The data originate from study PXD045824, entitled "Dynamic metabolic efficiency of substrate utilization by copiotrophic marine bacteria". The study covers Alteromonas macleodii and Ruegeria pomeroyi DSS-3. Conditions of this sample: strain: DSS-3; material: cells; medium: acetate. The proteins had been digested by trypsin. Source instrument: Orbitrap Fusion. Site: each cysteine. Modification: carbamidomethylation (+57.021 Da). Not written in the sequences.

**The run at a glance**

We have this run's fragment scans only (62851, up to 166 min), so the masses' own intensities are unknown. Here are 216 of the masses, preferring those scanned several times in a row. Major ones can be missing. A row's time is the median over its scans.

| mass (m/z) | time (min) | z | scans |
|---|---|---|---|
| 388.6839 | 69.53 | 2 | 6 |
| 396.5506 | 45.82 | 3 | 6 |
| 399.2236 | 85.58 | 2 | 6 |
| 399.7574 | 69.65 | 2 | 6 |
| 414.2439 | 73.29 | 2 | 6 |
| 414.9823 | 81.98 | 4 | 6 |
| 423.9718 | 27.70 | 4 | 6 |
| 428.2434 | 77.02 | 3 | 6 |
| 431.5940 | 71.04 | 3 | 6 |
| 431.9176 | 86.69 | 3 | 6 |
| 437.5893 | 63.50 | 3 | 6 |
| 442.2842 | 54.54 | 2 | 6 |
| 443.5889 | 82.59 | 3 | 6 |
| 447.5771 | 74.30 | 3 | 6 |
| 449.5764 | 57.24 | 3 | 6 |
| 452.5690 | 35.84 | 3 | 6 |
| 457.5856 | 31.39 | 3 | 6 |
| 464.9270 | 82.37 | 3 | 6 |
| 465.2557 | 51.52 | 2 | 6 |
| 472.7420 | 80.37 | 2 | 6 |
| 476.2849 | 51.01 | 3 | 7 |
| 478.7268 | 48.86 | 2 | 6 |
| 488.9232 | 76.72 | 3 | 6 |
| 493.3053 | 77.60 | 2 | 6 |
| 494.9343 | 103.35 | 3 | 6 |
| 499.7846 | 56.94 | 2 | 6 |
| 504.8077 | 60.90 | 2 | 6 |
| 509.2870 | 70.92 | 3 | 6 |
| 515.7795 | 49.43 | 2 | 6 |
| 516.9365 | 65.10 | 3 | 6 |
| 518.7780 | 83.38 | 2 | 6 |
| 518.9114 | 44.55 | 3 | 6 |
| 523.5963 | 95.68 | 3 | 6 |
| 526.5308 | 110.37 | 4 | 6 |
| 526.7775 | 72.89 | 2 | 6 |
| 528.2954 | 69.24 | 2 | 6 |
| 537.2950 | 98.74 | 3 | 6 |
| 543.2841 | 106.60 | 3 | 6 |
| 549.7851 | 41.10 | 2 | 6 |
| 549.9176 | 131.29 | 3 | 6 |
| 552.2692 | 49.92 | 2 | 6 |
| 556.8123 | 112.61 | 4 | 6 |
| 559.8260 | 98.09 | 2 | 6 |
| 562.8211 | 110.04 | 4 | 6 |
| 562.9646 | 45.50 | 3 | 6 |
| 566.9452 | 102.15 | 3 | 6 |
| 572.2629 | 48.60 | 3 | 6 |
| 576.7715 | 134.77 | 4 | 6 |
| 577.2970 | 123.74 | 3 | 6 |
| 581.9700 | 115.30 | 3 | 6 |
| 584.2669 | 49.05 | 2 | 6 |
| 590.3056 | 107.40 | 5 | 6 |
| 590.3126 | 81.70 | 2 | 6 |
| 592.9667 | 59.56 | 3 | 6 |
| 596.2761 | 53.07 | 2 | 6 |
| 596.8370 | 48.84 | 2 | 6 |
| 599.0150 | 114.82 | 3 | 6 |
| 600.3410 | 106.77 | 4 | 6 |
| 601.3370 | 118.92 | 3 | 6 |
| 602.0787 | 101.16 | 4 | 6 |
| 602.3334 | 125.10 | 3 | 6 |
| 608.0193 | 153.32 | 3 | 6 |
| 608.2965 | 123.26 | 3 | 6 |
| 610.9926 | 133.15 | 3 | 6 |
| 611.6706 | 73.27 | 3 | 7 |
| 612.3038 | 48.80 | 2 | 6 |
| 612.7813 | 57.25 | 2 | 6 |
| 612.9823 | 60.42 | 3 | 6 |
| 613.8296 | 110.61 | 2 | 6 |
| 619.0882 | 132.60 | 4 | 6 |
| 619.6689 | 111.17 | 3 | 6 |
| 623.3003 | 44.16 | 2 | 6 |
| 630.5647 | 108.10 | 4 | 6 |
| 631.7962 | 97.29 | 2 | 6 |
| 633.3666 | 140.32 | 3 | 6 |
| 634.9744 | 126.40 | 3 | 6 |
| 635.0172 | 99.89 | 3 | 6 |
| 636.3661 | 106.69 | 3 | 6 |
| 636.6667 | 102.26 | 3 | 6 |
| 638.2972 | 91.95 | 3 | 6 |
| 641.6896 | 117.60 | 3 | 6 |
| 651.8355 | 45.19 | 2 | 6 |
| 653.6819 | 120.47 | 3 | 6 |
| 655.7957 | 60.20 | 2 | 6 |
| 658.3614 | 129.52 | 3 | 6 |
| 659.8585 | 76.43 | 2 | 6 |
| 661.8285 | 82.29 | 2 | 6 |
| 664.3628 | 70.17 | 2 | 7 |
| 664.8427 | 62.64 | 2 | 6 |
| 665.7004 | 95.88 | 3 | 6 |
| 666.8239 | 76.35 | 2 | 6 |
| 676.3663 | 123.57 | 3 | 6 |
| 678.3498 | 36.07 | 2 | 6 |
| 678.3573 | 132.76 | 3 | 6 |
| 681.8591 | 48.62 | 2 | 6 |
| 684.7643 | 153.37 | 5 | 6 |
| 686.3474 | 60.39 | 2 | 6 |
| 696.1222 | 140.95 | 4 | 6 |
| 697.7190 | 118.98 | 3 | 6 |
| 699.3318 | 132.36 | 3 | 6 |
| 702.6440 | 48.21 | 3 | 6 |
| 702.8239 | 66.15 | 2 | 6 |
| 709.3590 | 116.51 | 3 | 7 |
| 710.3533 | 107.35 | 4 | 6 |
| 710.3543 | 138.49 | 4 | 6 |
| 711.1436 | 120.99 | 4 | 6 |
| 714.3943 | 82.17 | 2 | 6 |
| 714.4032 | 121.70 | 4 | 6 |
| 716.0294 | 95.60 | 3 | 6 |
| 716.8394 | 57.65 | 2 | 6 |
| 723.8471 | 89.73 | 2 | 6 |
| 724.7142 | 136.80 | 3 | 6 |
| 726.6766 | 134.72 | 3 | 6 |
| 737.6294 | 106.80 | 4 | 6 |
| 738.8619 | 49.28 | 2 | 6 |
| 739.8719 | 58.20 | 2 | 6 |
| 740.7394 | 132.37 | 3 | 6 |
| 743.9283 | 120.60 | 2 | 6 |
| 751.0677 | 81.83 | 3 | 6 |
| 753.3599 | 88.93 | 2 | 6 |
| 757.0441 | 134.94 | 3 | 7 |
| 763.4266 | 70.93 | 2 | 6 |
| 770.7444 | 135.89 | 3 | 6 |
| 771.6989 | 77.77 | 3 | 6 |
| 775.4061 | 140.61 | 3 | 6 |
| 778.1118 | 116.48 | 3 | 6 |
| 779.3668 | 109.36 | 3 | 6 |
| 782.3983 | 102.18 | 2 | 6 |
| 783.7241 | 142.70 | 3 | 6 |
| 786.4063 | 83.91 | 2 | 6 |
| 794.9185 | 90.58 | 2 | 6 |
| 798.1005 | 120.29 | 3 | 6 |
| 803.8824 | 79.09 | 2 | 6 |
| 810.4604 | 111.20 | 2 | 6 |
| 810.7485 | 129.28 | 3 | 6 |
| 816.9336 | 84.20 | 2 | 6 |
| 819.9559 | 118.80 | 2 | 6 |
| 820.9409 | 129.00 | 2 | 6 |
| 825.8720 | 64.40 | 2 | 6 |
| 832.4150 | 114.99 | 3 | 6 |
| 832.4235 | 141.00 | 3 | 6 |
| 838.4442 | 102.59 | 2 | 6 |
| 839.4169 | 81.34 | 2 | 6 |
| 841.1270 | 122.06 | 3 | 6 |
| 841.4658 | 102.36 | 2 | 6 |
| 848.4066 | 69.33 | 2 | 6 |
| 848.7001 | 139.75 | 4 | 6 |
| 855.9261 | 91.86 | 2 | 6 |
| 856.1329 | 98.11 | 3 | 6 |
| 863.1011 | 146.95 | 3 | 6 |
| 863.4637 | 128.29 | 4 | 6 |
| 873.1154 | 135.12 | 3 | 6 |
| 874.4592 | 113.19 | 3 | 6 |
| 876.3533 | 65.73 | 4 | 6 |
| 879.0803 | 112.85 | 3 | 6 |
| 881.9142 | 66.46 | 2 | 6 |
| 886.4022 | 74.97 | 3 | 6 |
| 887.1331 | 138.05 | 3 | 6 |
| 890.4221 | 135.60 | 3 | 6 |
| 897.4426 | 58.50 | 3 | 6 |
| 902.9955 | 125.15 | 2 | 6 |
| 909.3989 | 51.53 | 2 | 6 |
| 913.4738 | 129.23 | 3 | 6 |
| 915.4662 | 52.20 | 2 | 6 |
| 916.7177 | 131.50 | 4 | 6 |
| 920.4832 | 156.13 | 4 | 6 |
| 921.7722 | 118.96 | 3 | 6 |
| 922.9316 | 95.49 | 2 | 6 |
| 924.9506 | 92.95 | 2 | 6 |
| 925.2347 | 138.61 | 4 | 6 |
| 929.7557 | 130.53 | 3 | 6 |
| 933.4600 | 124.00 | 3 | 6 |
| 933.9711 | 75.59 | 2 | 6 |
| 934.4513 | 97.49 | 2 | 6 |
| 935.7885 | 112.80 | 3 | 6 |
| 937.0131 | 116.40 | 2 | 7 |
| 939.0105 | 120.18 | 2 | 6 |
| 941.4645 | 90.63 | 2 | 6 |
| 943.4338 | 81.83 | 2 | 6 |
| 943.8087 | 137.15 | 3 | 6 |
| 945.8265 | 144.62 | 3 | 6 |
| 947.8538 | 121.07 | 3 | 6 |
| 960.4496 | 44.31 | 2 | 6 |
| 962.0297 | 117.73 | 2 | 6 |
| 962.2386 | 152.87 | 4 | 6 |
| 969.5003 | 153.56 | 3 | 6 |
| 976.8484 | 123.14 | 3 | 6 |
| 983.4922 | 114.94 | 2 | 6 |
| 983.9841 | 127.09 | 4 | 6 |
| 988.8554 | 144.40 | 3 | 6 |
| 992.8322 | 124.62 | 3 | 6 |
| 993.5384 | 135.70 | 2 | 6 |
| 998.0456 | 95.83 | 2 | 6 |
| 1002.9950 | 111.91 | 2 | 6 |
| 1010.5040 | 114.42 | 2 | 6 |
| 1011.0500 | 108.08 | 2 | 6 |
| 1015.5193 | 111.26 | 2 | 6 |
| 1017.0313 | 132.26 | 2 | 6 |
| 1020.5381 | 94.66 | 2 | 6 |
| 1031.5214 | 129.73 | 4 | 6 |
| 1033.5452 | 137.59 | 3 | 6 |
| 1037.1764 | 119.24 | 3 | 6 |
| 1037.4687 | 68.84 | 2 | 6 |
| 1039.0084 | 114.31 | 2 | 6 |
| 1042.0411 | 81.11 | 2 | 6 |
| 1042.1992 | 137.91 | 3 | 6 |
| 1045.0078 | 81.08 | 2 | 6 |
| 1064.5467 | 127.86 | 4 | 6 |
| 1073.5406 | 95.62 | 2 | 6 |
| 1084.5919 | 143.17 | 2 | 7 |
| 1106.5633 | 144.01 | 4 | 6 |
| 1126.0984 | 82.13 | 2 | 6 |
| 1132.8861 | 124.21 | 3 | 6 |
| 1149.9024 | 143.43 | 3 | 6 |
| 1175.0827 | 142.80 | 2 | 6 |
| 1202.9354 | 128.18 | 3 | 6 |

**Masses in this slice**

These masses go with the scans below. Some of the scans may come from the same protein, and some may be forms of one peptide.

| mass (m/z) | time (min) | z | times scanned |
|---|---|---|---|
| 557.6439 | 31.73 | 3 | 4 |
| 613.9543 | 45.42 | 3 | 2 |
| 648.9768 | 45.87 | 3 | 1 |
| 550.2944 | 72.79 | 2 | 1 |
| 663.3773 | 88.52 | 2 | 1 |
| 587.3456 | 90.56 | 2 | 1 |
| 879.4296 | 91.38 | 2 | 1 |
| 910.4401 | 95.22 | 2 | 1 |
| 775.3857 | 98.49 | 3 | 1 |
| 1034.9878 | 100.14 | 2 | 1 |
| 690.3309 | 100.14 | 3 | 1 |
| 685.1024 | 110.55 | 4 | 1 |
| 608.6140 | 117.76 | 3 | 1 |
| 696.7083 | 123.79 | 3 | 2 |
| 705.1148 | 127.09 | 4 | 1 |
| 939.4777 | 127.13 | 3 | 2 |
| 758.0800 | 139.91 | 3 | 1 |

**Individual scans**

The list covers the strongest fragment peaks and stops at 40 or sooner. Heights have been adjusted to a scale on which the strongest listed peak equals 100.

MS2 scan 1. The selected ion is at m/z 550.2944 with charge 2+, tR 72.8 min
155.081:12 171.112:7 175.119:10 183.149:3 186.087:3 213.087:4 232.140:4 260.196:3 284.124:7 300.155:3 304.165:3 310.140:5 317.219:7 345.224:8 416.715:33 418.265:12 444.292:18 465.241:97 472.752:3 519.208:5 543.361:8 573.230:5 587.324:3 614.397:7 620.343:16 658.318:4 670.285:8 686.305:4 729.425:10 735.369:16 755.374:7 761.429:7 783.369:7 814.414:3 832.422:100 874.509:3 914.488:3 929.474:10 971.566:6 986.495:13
Assignments: 155.081: internal GP | 171.112: b2 | 213.087: internal PD | 260.196: y2 | 284.124: internal PDA | 310.140: internal PPD | 317.219: y3 | 416.715: y8 2+ | 418.265: y4 | 465.241: y9 2+ | 573.230: internal PDAMTG | 620.343: y6 | 735.369: y7 | 755.374: a8 | 783.369: b8 | 814.414: y8-H2O | 832.422: y8 | 929.474: y9 | 986.495: y10
Match: LGPPDAMTGIK
Confidence: near certain, 99%

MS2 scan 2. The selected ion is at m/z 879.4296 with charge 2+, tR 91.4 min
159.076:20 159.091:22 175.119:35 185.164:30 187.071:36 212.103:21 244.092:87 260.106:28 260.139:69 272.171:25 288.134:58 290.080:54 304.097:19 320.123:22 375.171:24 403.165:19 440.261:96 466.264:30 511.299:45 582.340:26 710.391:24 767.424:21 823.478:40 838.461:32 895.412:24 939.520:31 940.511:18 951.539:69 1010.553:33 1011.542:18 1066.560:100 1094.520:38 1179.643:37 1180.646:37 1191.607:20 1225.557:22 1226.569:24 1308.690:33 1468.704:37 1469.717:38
Assignments: 159.091: immonium W | 175.119: y1 | 244.092: internal DGA | 260.139: a2 | 272.171: y2 | 288.134: b2 | 290.080: internal CE | 403.165: internal CEI | 440.261: y4 | 511.299: y5 | 582.340: y6 | 710.391: y7 | 823.478: y8 | 951.539: y10 | 1066.560: y11 | 1179.643: y12 | 1180.646: y12 iso1 | 1308.690: y13 | 1468.704: y14 | 1469.717: y14 iso1
Match: TWCEIDGALQAAPAPR as its M+2 isotope
Confidence: near certain, 99%

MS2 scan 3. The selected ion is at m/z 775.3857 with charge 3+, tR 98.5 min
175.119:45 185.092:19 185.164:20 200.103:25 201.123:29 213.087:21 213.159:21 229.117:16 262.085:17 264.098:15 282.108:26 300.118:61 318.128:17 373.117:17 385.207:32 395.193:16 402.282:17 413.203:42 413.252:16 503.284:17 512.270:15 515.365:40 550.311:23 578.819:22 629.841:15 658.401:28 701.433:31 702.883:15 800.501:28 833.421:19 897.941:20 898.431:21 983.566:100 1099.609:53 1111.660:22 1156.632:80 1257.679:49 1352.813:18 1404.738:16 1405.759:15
Assignments: 175.119: y1 | 185.092: internal PS | 185.164: internal LV-CO | 201.123: internal SL | 213.087: b2-H2O | 213.159: internal LV | 229.117: internal VE | 262.085: internal CT | 300.118: b3-H2O | 318.128: b3 | 402.282: y3 | 413.203: b4-H2O | 512.270: b5-H2O | 515.365: y4 | 550.311: y10 2+ | 578.819: y11 2+ | 701.433: y6 | 702.883: y13 2+ | 800.501: y7 | 833.421: y15 2+ | 897.941: y16 2+ | 1099.609: y10 | 1156.632: y11 | 1257.679: y12 | 1404.738: y13
Match: ETSLVECTFTGPSDVADLKVR
Confidence: near certain, 99%

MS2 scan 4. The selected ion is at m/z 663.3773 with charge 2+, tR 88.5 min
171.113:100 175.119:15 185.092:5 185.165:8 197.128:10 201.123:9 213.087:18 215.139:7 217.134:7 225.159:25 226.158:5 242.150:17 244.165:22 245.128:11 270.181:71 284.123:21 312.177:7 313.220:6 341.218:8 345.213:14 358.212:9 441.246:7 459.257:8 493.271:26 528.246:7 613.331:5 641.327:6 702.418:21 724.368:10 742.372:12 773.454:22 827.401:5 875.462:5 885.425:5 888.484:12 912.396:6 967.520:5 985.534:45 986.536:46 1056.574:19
Assignments: 171.113: b2 | 185.092: internal PD-CO | 197.128: internal LT-H2O | 213.087: internal PD | 215.139: internal LT | 217.134: internal PF-CO | 242.150: internal AVA | 244.165: y2 | 245.128: internal PF | 270.181: b3 | 284.123: internal APD | 341.218: b4 | 345.213: y3 | 358.212: internal PFL | 459.257: internal PFLT | 493.271: y9 2+ | 528.246: internal PDAPF | 641.327: internal PDAPFL | 702.418: y6 | 773.454: y7 | 888.484: y8 | 967.520: y9-H2O | 985.534: y9 | 986.536: y9 iso1 | 1056.574: y10
Match: VAVAPDAPFLTPK
Confidence: near certain, 99%

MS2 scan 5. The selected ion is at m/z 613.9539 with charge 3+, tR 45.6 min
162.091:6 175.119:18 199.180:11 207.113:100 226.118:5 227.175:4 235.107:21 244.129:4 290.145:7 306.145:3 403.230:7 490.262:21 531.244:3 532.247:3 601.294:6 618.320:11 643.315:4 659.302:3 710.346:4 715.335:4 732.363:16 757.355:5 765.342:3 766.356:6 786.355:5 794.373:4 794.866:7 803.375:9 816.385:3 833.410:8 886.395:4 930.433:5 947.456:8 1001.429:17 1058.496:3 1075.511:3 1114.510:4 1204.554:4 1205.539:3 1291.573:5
Assignments: 175.119: y1 | 207.113: a2 | 235.107: b2 | 244.129: internal DK | 290.145: y2 | 306.145: b3 | 403.230: y3 | 490.262: y4 | 601.294: y5-NH3 | 618.320: y5 | 710.346: y12 2+ | 715.335: y6-NH3 | 732.363: y6 | 765.342: b7 | 794.373: y14-H2O 2+ | 794.866: y14-NH3 2+ | 803.375: y14 2+ | 816.385: y7-NH3 | 833.410: y7 | 930.433: y8-NH3 | 947.456: y8 | 1075.511: y9 | 1204.554: y10
Match: SFADKSEQNTNQSLDR
Confidence: near certain, 99%

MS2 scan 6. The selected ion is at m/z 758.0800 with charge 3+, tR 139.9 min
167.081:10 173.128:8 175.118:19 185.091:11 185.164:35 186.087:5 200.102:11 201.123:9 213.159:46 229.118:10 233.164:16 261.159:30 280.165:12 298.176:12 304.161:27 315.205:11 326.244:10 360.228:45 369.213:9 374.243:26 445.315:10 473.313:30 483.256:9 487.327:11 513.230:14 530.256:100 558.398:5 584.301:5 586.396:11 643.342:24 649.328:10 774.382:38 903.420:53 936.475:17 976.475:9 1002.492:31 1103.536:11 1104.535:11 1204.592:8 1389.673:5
Assignments: 167.081: internal PS-H2O | 173.128: internal SL-CO | 175.118: y1 | 185.091: internal PS | 185.164: a2 | 186.087: internal AN | 201.123: internal SL | 213.159: b2 | 229.118: internal VE | 233.164: internal LF-CO | 261.159: internal LF | 280.165: internal LPS-H2O | 298.176: internal LPS | 304.161: y2 | 360.228: b3 | 369.213: internal PSLA | 374.243: internal LFL | 445.315: a4 | 473.313: b4 | 483.256: internal PSLAN | 487.327: internal LFLL | 513.230: y4-NH3 | 530.256: y4 | 558.398: a5 | 584.301: internal PSLANT | 586.396: b5 | 643.342: y5 | 774.382: y6 | 903.420: y7 | 1002.492: y8 | 1103.536: y9 | 1104.535: y9 iso1 | 1204.592: y10 | 1389.673: y12
Match: VLFLLPSLANTTVEMIPEER
Confidence: near certain, 99%

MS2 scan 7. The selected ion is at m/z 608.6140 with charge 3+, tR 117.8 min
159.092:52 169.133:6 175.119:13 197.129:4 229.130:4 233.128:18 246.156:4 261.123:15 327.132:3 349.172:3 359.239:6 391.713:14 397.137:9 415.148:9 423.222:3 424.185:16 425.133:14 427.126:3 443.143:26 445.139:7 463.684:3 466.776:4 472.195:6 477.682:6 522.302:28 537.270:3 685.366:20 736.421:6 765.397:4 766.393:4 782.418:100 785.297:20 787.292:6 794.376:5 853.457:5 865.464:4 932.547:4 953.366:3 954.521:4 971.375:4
Assignments: no ion series assigned
Match: unassigned

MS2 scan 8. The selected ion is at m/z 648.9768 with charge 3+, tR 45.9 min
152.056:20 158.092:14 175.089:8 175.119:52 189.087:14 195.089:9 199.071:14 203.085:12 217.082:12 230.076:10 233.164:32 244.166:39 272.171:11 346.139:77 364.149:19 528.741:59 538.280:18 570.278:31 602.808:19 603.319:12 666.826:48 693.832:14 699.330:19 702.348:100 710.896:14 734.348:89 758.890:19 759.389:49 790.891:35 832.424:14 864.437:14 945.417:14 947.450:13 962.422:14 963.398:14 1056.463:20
Assignments: 158.092: y1-NH3 | 175.119: y1 | 189.087: a2 | 195.089: internal GH | 199.071: b2-H2O | 217.082: b2 | 346.139: b3-H2O | 364.149: b3 | 528.741: b10 2+ | 538.280: y11-CH4SO 2+ | 570.278: y11 2+ | 702.348: y14-CH4SO 2+ | 734.348: y14 2+ | 758.890: y15-CH4SO 2+ | 759.389: y15-CH4SO 2+ iso1 | 790.891: y15 2+
Match: DTFIAEQGHGM(ox)GRPGQAR as its M+1 isotope
Confidence: very likely, 85%

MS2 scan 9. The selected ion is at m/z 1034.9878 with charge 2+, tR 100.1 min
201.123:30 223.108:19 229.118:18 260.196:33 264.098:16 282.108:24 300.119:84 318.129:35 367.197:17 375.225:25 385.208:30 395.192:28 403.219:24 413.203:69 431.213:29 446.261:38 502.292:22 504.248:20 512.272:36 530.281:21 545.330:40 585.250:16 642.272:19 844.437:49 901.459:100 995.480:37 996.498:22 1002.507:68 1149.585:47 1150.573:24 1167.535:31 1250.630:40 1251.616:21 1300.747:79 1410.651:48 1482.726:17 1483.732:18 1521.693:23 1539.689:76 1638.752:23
Compared with scan 3, the neutral mass is about 255.17 Da lighter. Recurring here: that scan's b3. Moved by the same mass: scan 3's y4 to 260.196 (y2 here), y6 to 446.261 (y4 here), y7 to 545.330 (y5 here), y10 to 844.437 (y8 here), y11 to 901.459 (y9 here).
Assignments: 201.123: internal SL | 229.118: internal VE | 260.196: y2 | 300.119: b3-H2O | 318.129: b3 | 375.225: y3 | 403.219: a4 | 413.203: b4-H2O | 431.213: b4 | 446.261: y4 | 512.272: b5-H2O | 530.281: b5 | 545.330: y5 | 585.250: internal PSDVAD | 844.437: y8 | 901.459: y9 | 1002.507: y10 | 1149.585: y11 | 1250.630: y12 | 1410.651: y13 | 1521.693: y14-H2O | 1539.689: y14 | 1638.752: y15
Match: ETSLVECTFTGPSDVADLK
Confidence: near certain, 99%

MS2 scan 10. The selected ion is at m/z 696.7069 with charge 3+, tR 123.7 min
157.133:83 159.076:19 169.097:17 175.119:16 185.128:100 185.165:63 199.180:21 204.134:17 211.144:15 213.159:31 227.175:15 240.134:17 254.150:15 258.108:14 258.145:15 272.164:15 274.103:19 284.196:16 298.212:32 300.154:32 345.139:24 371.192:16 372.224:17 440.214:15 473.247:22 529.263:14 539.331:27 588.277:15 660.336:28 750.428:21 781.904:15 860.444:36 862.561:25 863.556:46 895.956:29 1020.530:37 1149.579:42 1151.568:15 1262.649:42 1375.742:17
Assignments: 157.133: a2 | 159.076: internal AS | 185.128: b2 | 199.180: internal LI-CO | 227.175: internal LI | 254.150: internal PGV | 258.108: internal ADA | 258.145: y2-H2O | 274.103: internal SAD | 298.212: b3 | 300.154: internal DAL | 345.139: internal ASAD | 371.192: internal ADAL | 473.247: y8-H2O 2+ | 660.336: y6 | 860.444: y16 2+ | 895.956: y17 2+ | 1020.530: y9 | 1149.579: y10 | 1262.649: y11 | 1375.742: y12
Match: ALIASADALIEGFRPGVMEK
Confidence: very likely, 90%

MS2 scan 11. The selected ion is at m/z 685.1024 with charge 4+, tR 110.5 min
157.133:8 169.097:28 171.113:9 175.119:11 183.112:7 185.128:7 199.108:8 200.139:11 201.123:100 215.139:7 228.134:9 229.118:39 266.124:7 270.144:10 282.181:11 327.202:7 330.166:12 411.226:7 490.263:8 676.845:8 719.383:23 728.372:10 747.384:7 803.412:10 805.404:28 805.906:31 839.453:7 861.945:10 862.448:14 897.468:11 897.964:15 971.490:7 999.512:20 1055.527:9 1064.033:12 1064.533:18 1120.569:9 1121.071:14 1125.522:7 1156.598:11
Assignments: 157.133: internal AL-CO | 169.097: internal PA | 171.113: internal LG | 185.128: internal AL | 199.108: internal TP | 200.139: internal NL-CO | 201.123: a2 | 215.139: internal IT | 228.134: internal NL | 229.118: b2 | 266.124: internal HAG | 270.144: internal TPA | 282.181: internal PAL | 330.166: b3 | 411.226: internal PALE | 490.263: y5 | 719.383: y14 2+ | 747.384: y22 3+ | 803.412: y24 3+ | 805.404: y16 2+ | 805.906: y16 2+ iso1 | 861.945: y17 2+ | 862.448: y17 2+ iso1 | 897.468: y18 2+ | 897.964: y18 2+ iso1 | 999.512: y20 2+ | 1055.527: y21-NH3 2+ | 1064.033: y21 2+ | 1064.533: y21 2+ iso1 | 1120.569: y22 2+ | 1121.071: y22 2+ iso1
Match: DITPALEGFALGDLADRHAGNLSAGQK
Confidence: very likely, 90%

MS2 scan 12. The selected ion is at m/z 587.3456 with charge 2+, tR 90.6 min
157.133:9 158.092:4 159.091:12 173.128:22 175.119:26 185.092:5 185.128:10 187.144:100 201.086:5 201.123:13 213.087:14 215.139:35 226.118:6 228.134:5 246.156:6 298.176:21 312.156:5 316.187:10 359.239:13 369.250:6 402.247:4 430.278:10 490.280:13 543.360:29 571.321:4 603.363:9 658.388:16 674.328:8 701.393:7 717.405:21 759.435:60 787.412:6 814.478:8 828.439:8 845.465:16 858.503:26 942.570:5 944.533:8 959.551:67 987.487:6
Assignments: 157.133: internal LA-CO | 158.092: y1-NH3 | 173.128: internal TV-CO | 175.119: y1 | 185.128: internal LA | 187.144: a2 | 201.123: internal TV | 215.139: b2 | 246.156: y2 | 298.176: b3-H2O | 316.187: b3 | 359.239: y3 | 369.250: internal LAIA | 430.278: y4 | 543.360: y5 | 658.388: y6 | 759.435: y7 | 858.503: y8 | 959.551: y9
Match: TLTVTDLAIAR
Confidence: near certain, 99%
Likely co-fragmented peptide: ETVQNLMALR, charge 2, m/z 587.82; its peaks: 490.280: y4 | 603.363: y5 | 717.405: y6 | 845.465: y7 | 944.533: y8

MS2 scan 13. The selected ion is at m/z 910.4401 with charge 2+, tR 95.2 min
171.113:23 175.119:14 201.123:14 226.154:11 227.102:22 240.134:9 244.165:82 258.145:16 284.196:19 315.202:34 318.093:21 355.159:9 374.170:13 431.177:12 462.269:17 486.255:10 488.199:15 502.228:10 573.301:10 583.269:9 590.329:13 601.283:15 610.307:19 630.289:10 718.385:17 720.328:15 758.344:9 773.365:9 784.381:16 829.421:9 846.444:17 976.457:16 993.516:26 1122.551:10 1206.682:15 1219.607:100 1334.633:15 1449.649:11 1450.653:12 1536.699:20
Assignments: 171.113: b2 | 201.123: internal LS | 226.154: y2-H2O | 227.102: internal PE | 240.134: internal GLS-H2O | 244.165: y2 | 258.145: internal GLS | 284.196: b3 | 315.202: y3 | 318.093: internal SDD | 374.170: internal PEF | 431.177: internal LSDD | 462.269: y4 | 486.255: b5 | 502.228: internal PEFQ | 573.301: y5-NH3 | 583.269: b6-H2O | 590.329: y5 | 601.283: b6 | 610.307: y10 2+ | 630.289: internal PEFQQ | 718.385: y6 | 758.344: internal PEFQQQ | 829.421: y7-NH3 | 846.444: y7 | 993.516: y8 | 1122.551: y9 | 1219.607: y10 | 1334.633: y11 | 1449.649: y12 | 1450.653: y12 iso1 | 1536.699: y13
Match: LGLSDDPEFQQQFAPK
Confidence: very likely, 90%

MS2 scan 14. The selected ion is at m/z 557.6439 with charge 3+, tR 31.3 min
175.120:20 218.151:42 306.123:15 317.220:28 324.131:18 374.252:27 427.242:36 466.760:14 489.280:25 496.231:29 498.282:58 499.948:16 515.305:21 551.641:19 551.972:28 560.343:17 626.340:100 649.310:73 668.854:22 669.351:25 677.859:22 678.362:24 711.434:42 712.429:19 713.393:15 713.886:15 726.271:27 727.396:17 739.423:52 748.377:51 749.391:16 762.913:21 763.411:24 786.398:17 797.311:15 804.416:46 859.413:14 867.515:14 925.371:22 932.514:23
Assignments: no ion series assigned
Match: no reliable match

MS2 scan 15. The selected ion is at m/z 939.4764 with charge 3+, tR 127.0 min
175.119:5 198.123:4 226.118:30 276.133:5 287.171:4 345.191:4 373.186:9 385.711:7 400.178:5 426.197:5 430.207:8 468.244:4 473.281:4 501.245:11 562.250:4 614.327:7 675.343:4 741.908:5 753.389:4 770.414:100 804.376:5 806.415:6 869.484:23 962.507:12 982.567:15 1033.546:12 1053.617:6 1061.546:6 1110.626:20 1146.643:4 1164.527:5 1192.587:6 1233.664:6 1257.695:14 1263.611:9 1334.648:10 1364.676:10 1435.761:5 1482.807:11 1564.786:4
Assignments: 175.119: y1 | 198.123: internal PQ-CO | 226.118: internal PQ | 276.133: internal QF | 373.186: internal PQF | 385.711: y7 2+ | 426.197: internal PAEQ | 430.207: internal PQFG | 473.281: y4 | 501.245: internal PQFGA | 562.250: b5 | 614.327: internal PQFGAL | 741.908: y14 2+ | 753.389: y7-NH3 | 770.414: y7 | 804.376: b7 | 869.484: y8 | 982.567: y9 | 1110.626: y11 | 1164.527: b10 | 1257.695: y12 | 1482.807: y14
Match: IFGDEIEMTQVAPQFGALVPAEQVAR
Confidence: near certain, 99%

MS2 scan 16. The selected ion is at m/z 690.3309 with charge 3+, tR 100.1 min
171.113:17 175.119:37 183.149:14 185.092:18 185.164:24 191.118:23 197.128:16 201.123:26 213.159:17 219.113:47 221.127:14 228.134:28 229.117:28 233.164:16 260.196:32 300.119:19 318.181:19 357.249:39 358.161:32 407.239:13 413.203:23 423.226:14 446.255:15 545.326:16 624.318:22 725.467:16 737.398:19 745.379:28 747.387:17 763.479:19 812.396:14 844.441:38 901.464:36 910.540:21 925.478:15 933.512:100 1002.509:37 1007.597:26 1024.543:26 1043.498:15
Same neutral mass as scan 9, in a different charge state and at about the same time. The peaks in common include scan 9's y2, y4, y5, y8, y9 and y10.
Assignments: 260.196: y2 | 300.119: b3-H2O | 413.203: b4-H2O | 446.255: y4 | 545.326: y5 | 747.387: y7 | 844.441: y8 | 901.464: y9 | 1002.509: y10
Match: ETSLVECTFTGPSDVADLK
Confidence: very likely, 90%

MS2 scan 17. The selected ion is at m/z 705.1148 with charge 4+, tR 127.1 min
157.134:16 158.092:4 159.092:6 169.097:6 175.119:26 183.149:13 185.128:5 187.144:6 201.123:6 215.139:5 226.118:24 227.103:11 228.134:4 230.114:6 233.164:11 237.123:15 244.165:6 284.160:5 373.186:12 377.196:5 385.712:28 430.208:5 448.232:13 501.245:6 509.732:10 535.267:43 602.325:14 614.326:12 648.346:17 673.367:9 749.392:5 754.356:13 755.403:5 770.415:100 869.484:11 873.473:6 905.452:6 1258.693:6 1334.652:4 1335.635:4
Assignments: 157.134: internal AL-CO | 158.092: y1-NH3 | 169.097: internal AP | 175.119: y1 | 185.128: internal AL | 226.118: internal PQ | 228.134: internal QV | 230.114: internal TQ | 233.164: a2 | 373.186: internal PQF | 377.196: y7-NH3 2+ | 385.712: y7 2+ | 430.208: internal PQFG | 501.245: internal PQFGA | 602.325: y5 | 614.326: internal PQFGAL | 673.367: y6 | 770.415: y7 | 869.484: y8
Match: IFGDEIEMTQVAPQFGALVPAEQVAR as its M+1 isotope
Confidence: toss-up, 60%

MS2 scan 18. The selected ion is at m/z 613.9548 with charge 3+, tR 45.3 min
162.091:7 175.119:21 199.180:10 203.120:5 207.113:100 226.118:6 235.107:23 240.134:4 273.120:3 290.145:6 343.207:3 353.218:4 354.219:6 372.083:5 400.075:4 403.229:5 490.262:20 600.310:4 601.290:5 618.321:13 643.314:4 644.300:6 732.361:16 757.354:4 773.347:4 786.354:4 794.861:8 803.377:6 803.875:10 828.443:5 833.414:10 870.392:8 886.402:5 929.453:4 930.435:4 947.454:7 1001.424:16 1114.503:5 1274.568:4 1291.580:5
The same precursor as scan 5 and at about the same time. Shared peaks include that scan's y2, y3, y4, y5, y6, y7, y8 and y14 2+.
Assignments: 175.119: y1 | 207.113: a2 | 235.107: b2 | 273.120: y2-NH3 | 290.145: y2 | 403.229: y3 | 490.262: y4 | 600.310: y5-H2O | 601.290: y5-NH3 | 618.321: y5 | 732.361: y6 | 794.861: y14-NH3 2+ | 803.377: y14 2+ | 803.875: y14 2+ iso1 | 833.414: y7 | 930.435: y8-NH3 | 947.454: y8 | 1274.568: y11-NH3 | 1291.580: y11
Match: SFADKSEQNTNQSLDR
Confidence: near certain, 99%

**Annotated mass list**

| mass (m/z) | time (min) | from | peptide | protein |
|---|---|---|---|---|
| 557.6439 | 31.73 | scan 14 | no label | - |
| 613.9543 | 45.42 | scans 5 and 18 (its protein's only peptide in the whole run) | SFADKSEQNTNQSLDR | Transcriptional regulator, IclR family (Q5LL84) (rests on one peptide) |
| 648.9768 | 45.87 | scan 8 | DTFIAEQGHGM(ox)GRPGQAR as its M+1 isotope | Phenazine biosynthesis protein, PhzF family (Q5LV05) |
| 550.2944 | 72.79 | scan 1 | LGPPDAMTGIK | Phenazine biosynthesis protein, PhzF family (Q5LV05) |
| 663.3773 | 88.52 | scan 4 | VAVAPDAPFLTPK | gntR |
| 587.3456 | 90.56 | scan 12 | TLTVTDLAIAR | ccmA |
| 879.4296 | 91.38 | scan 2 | TWCEIDGALQAAPAPR as its M+2 isotope | CAIB/BAIF family protein (Q5LMB6) |
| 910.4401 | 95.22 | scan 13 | LGLSDDPEFQQQFAPK | CAIB/BAIF family protein (Q5LMB6) |
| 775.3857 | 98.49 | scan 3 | ETSLVECTFTGPSDVADLKVR | Phenazine biosynthesis protein, PhzF family (Q5LV05) |
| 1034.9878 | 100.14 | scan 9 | ETSLVECTFTGPSDVADLK | Phenazine biosynthesis protein, PhzF family (Q5LV05) |
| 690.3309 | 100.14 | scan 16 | ETSLVECTFTGPSDVADLK | Phenazine biosynthesis protein, PhzF family (Q5LV05) |
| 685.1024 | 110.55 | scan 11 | DITPALEGFALGDLADRHAGNLSAGQK | ccmA |
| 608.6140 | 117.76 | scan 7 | no label | - |
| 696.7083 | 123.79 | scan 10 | ALIASADALIEGFRPGVMEK | CAIB/BAIF family protein (Q5LMB6) |
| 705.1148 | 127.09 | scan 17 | IFGDEIEMTQVAPQFGALVPAEQVAR as its M+1 isotope (uncertain) | Phenazine biosynthesis protein, PhzF family (Q5LV05), if the peptide is right |
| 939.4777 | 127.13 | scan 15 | IFGDEIEMTQVAPQFGALVPAEQVAR | Phenazine biosynthesis protein, PhzF family (Q5LV05) |
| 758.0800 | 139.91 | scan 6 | VLFLLPSLANTTVEMIPEER | gntR |

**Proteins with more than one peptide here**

- Scans 1, 3, 8, 9, 15 and 16: 5 peptides of Phenazine biosynthesis protein, PhzF family (SPO0897, Q5LV05). These scans cover residues 42-62, 108-133, 244-261 and 265-275 of its 292 residues. Scan 17 may belong here too.
- Scans 2, 10 and 13: 3 peptides of CAIB/BAIF family protein (SPO3647, Q5LMB6). These scans cover residues 72-91, 251-266 and 318-333 of its 364 residues.
- Scans 4 and 6: 2 peptides of Transcriptional regulator, GntR family (gntR, Q5LUA6). These scans cover residues 235-254 and 409-421 of its 464 residues.
- Scans 11 and 12: 2 peptides of Cytochrome c biogenesis ATP-binding export protein CcmA (ccmA, Q5LR15). These scans cover residues 2-12 and 96-122 of its 204 residues.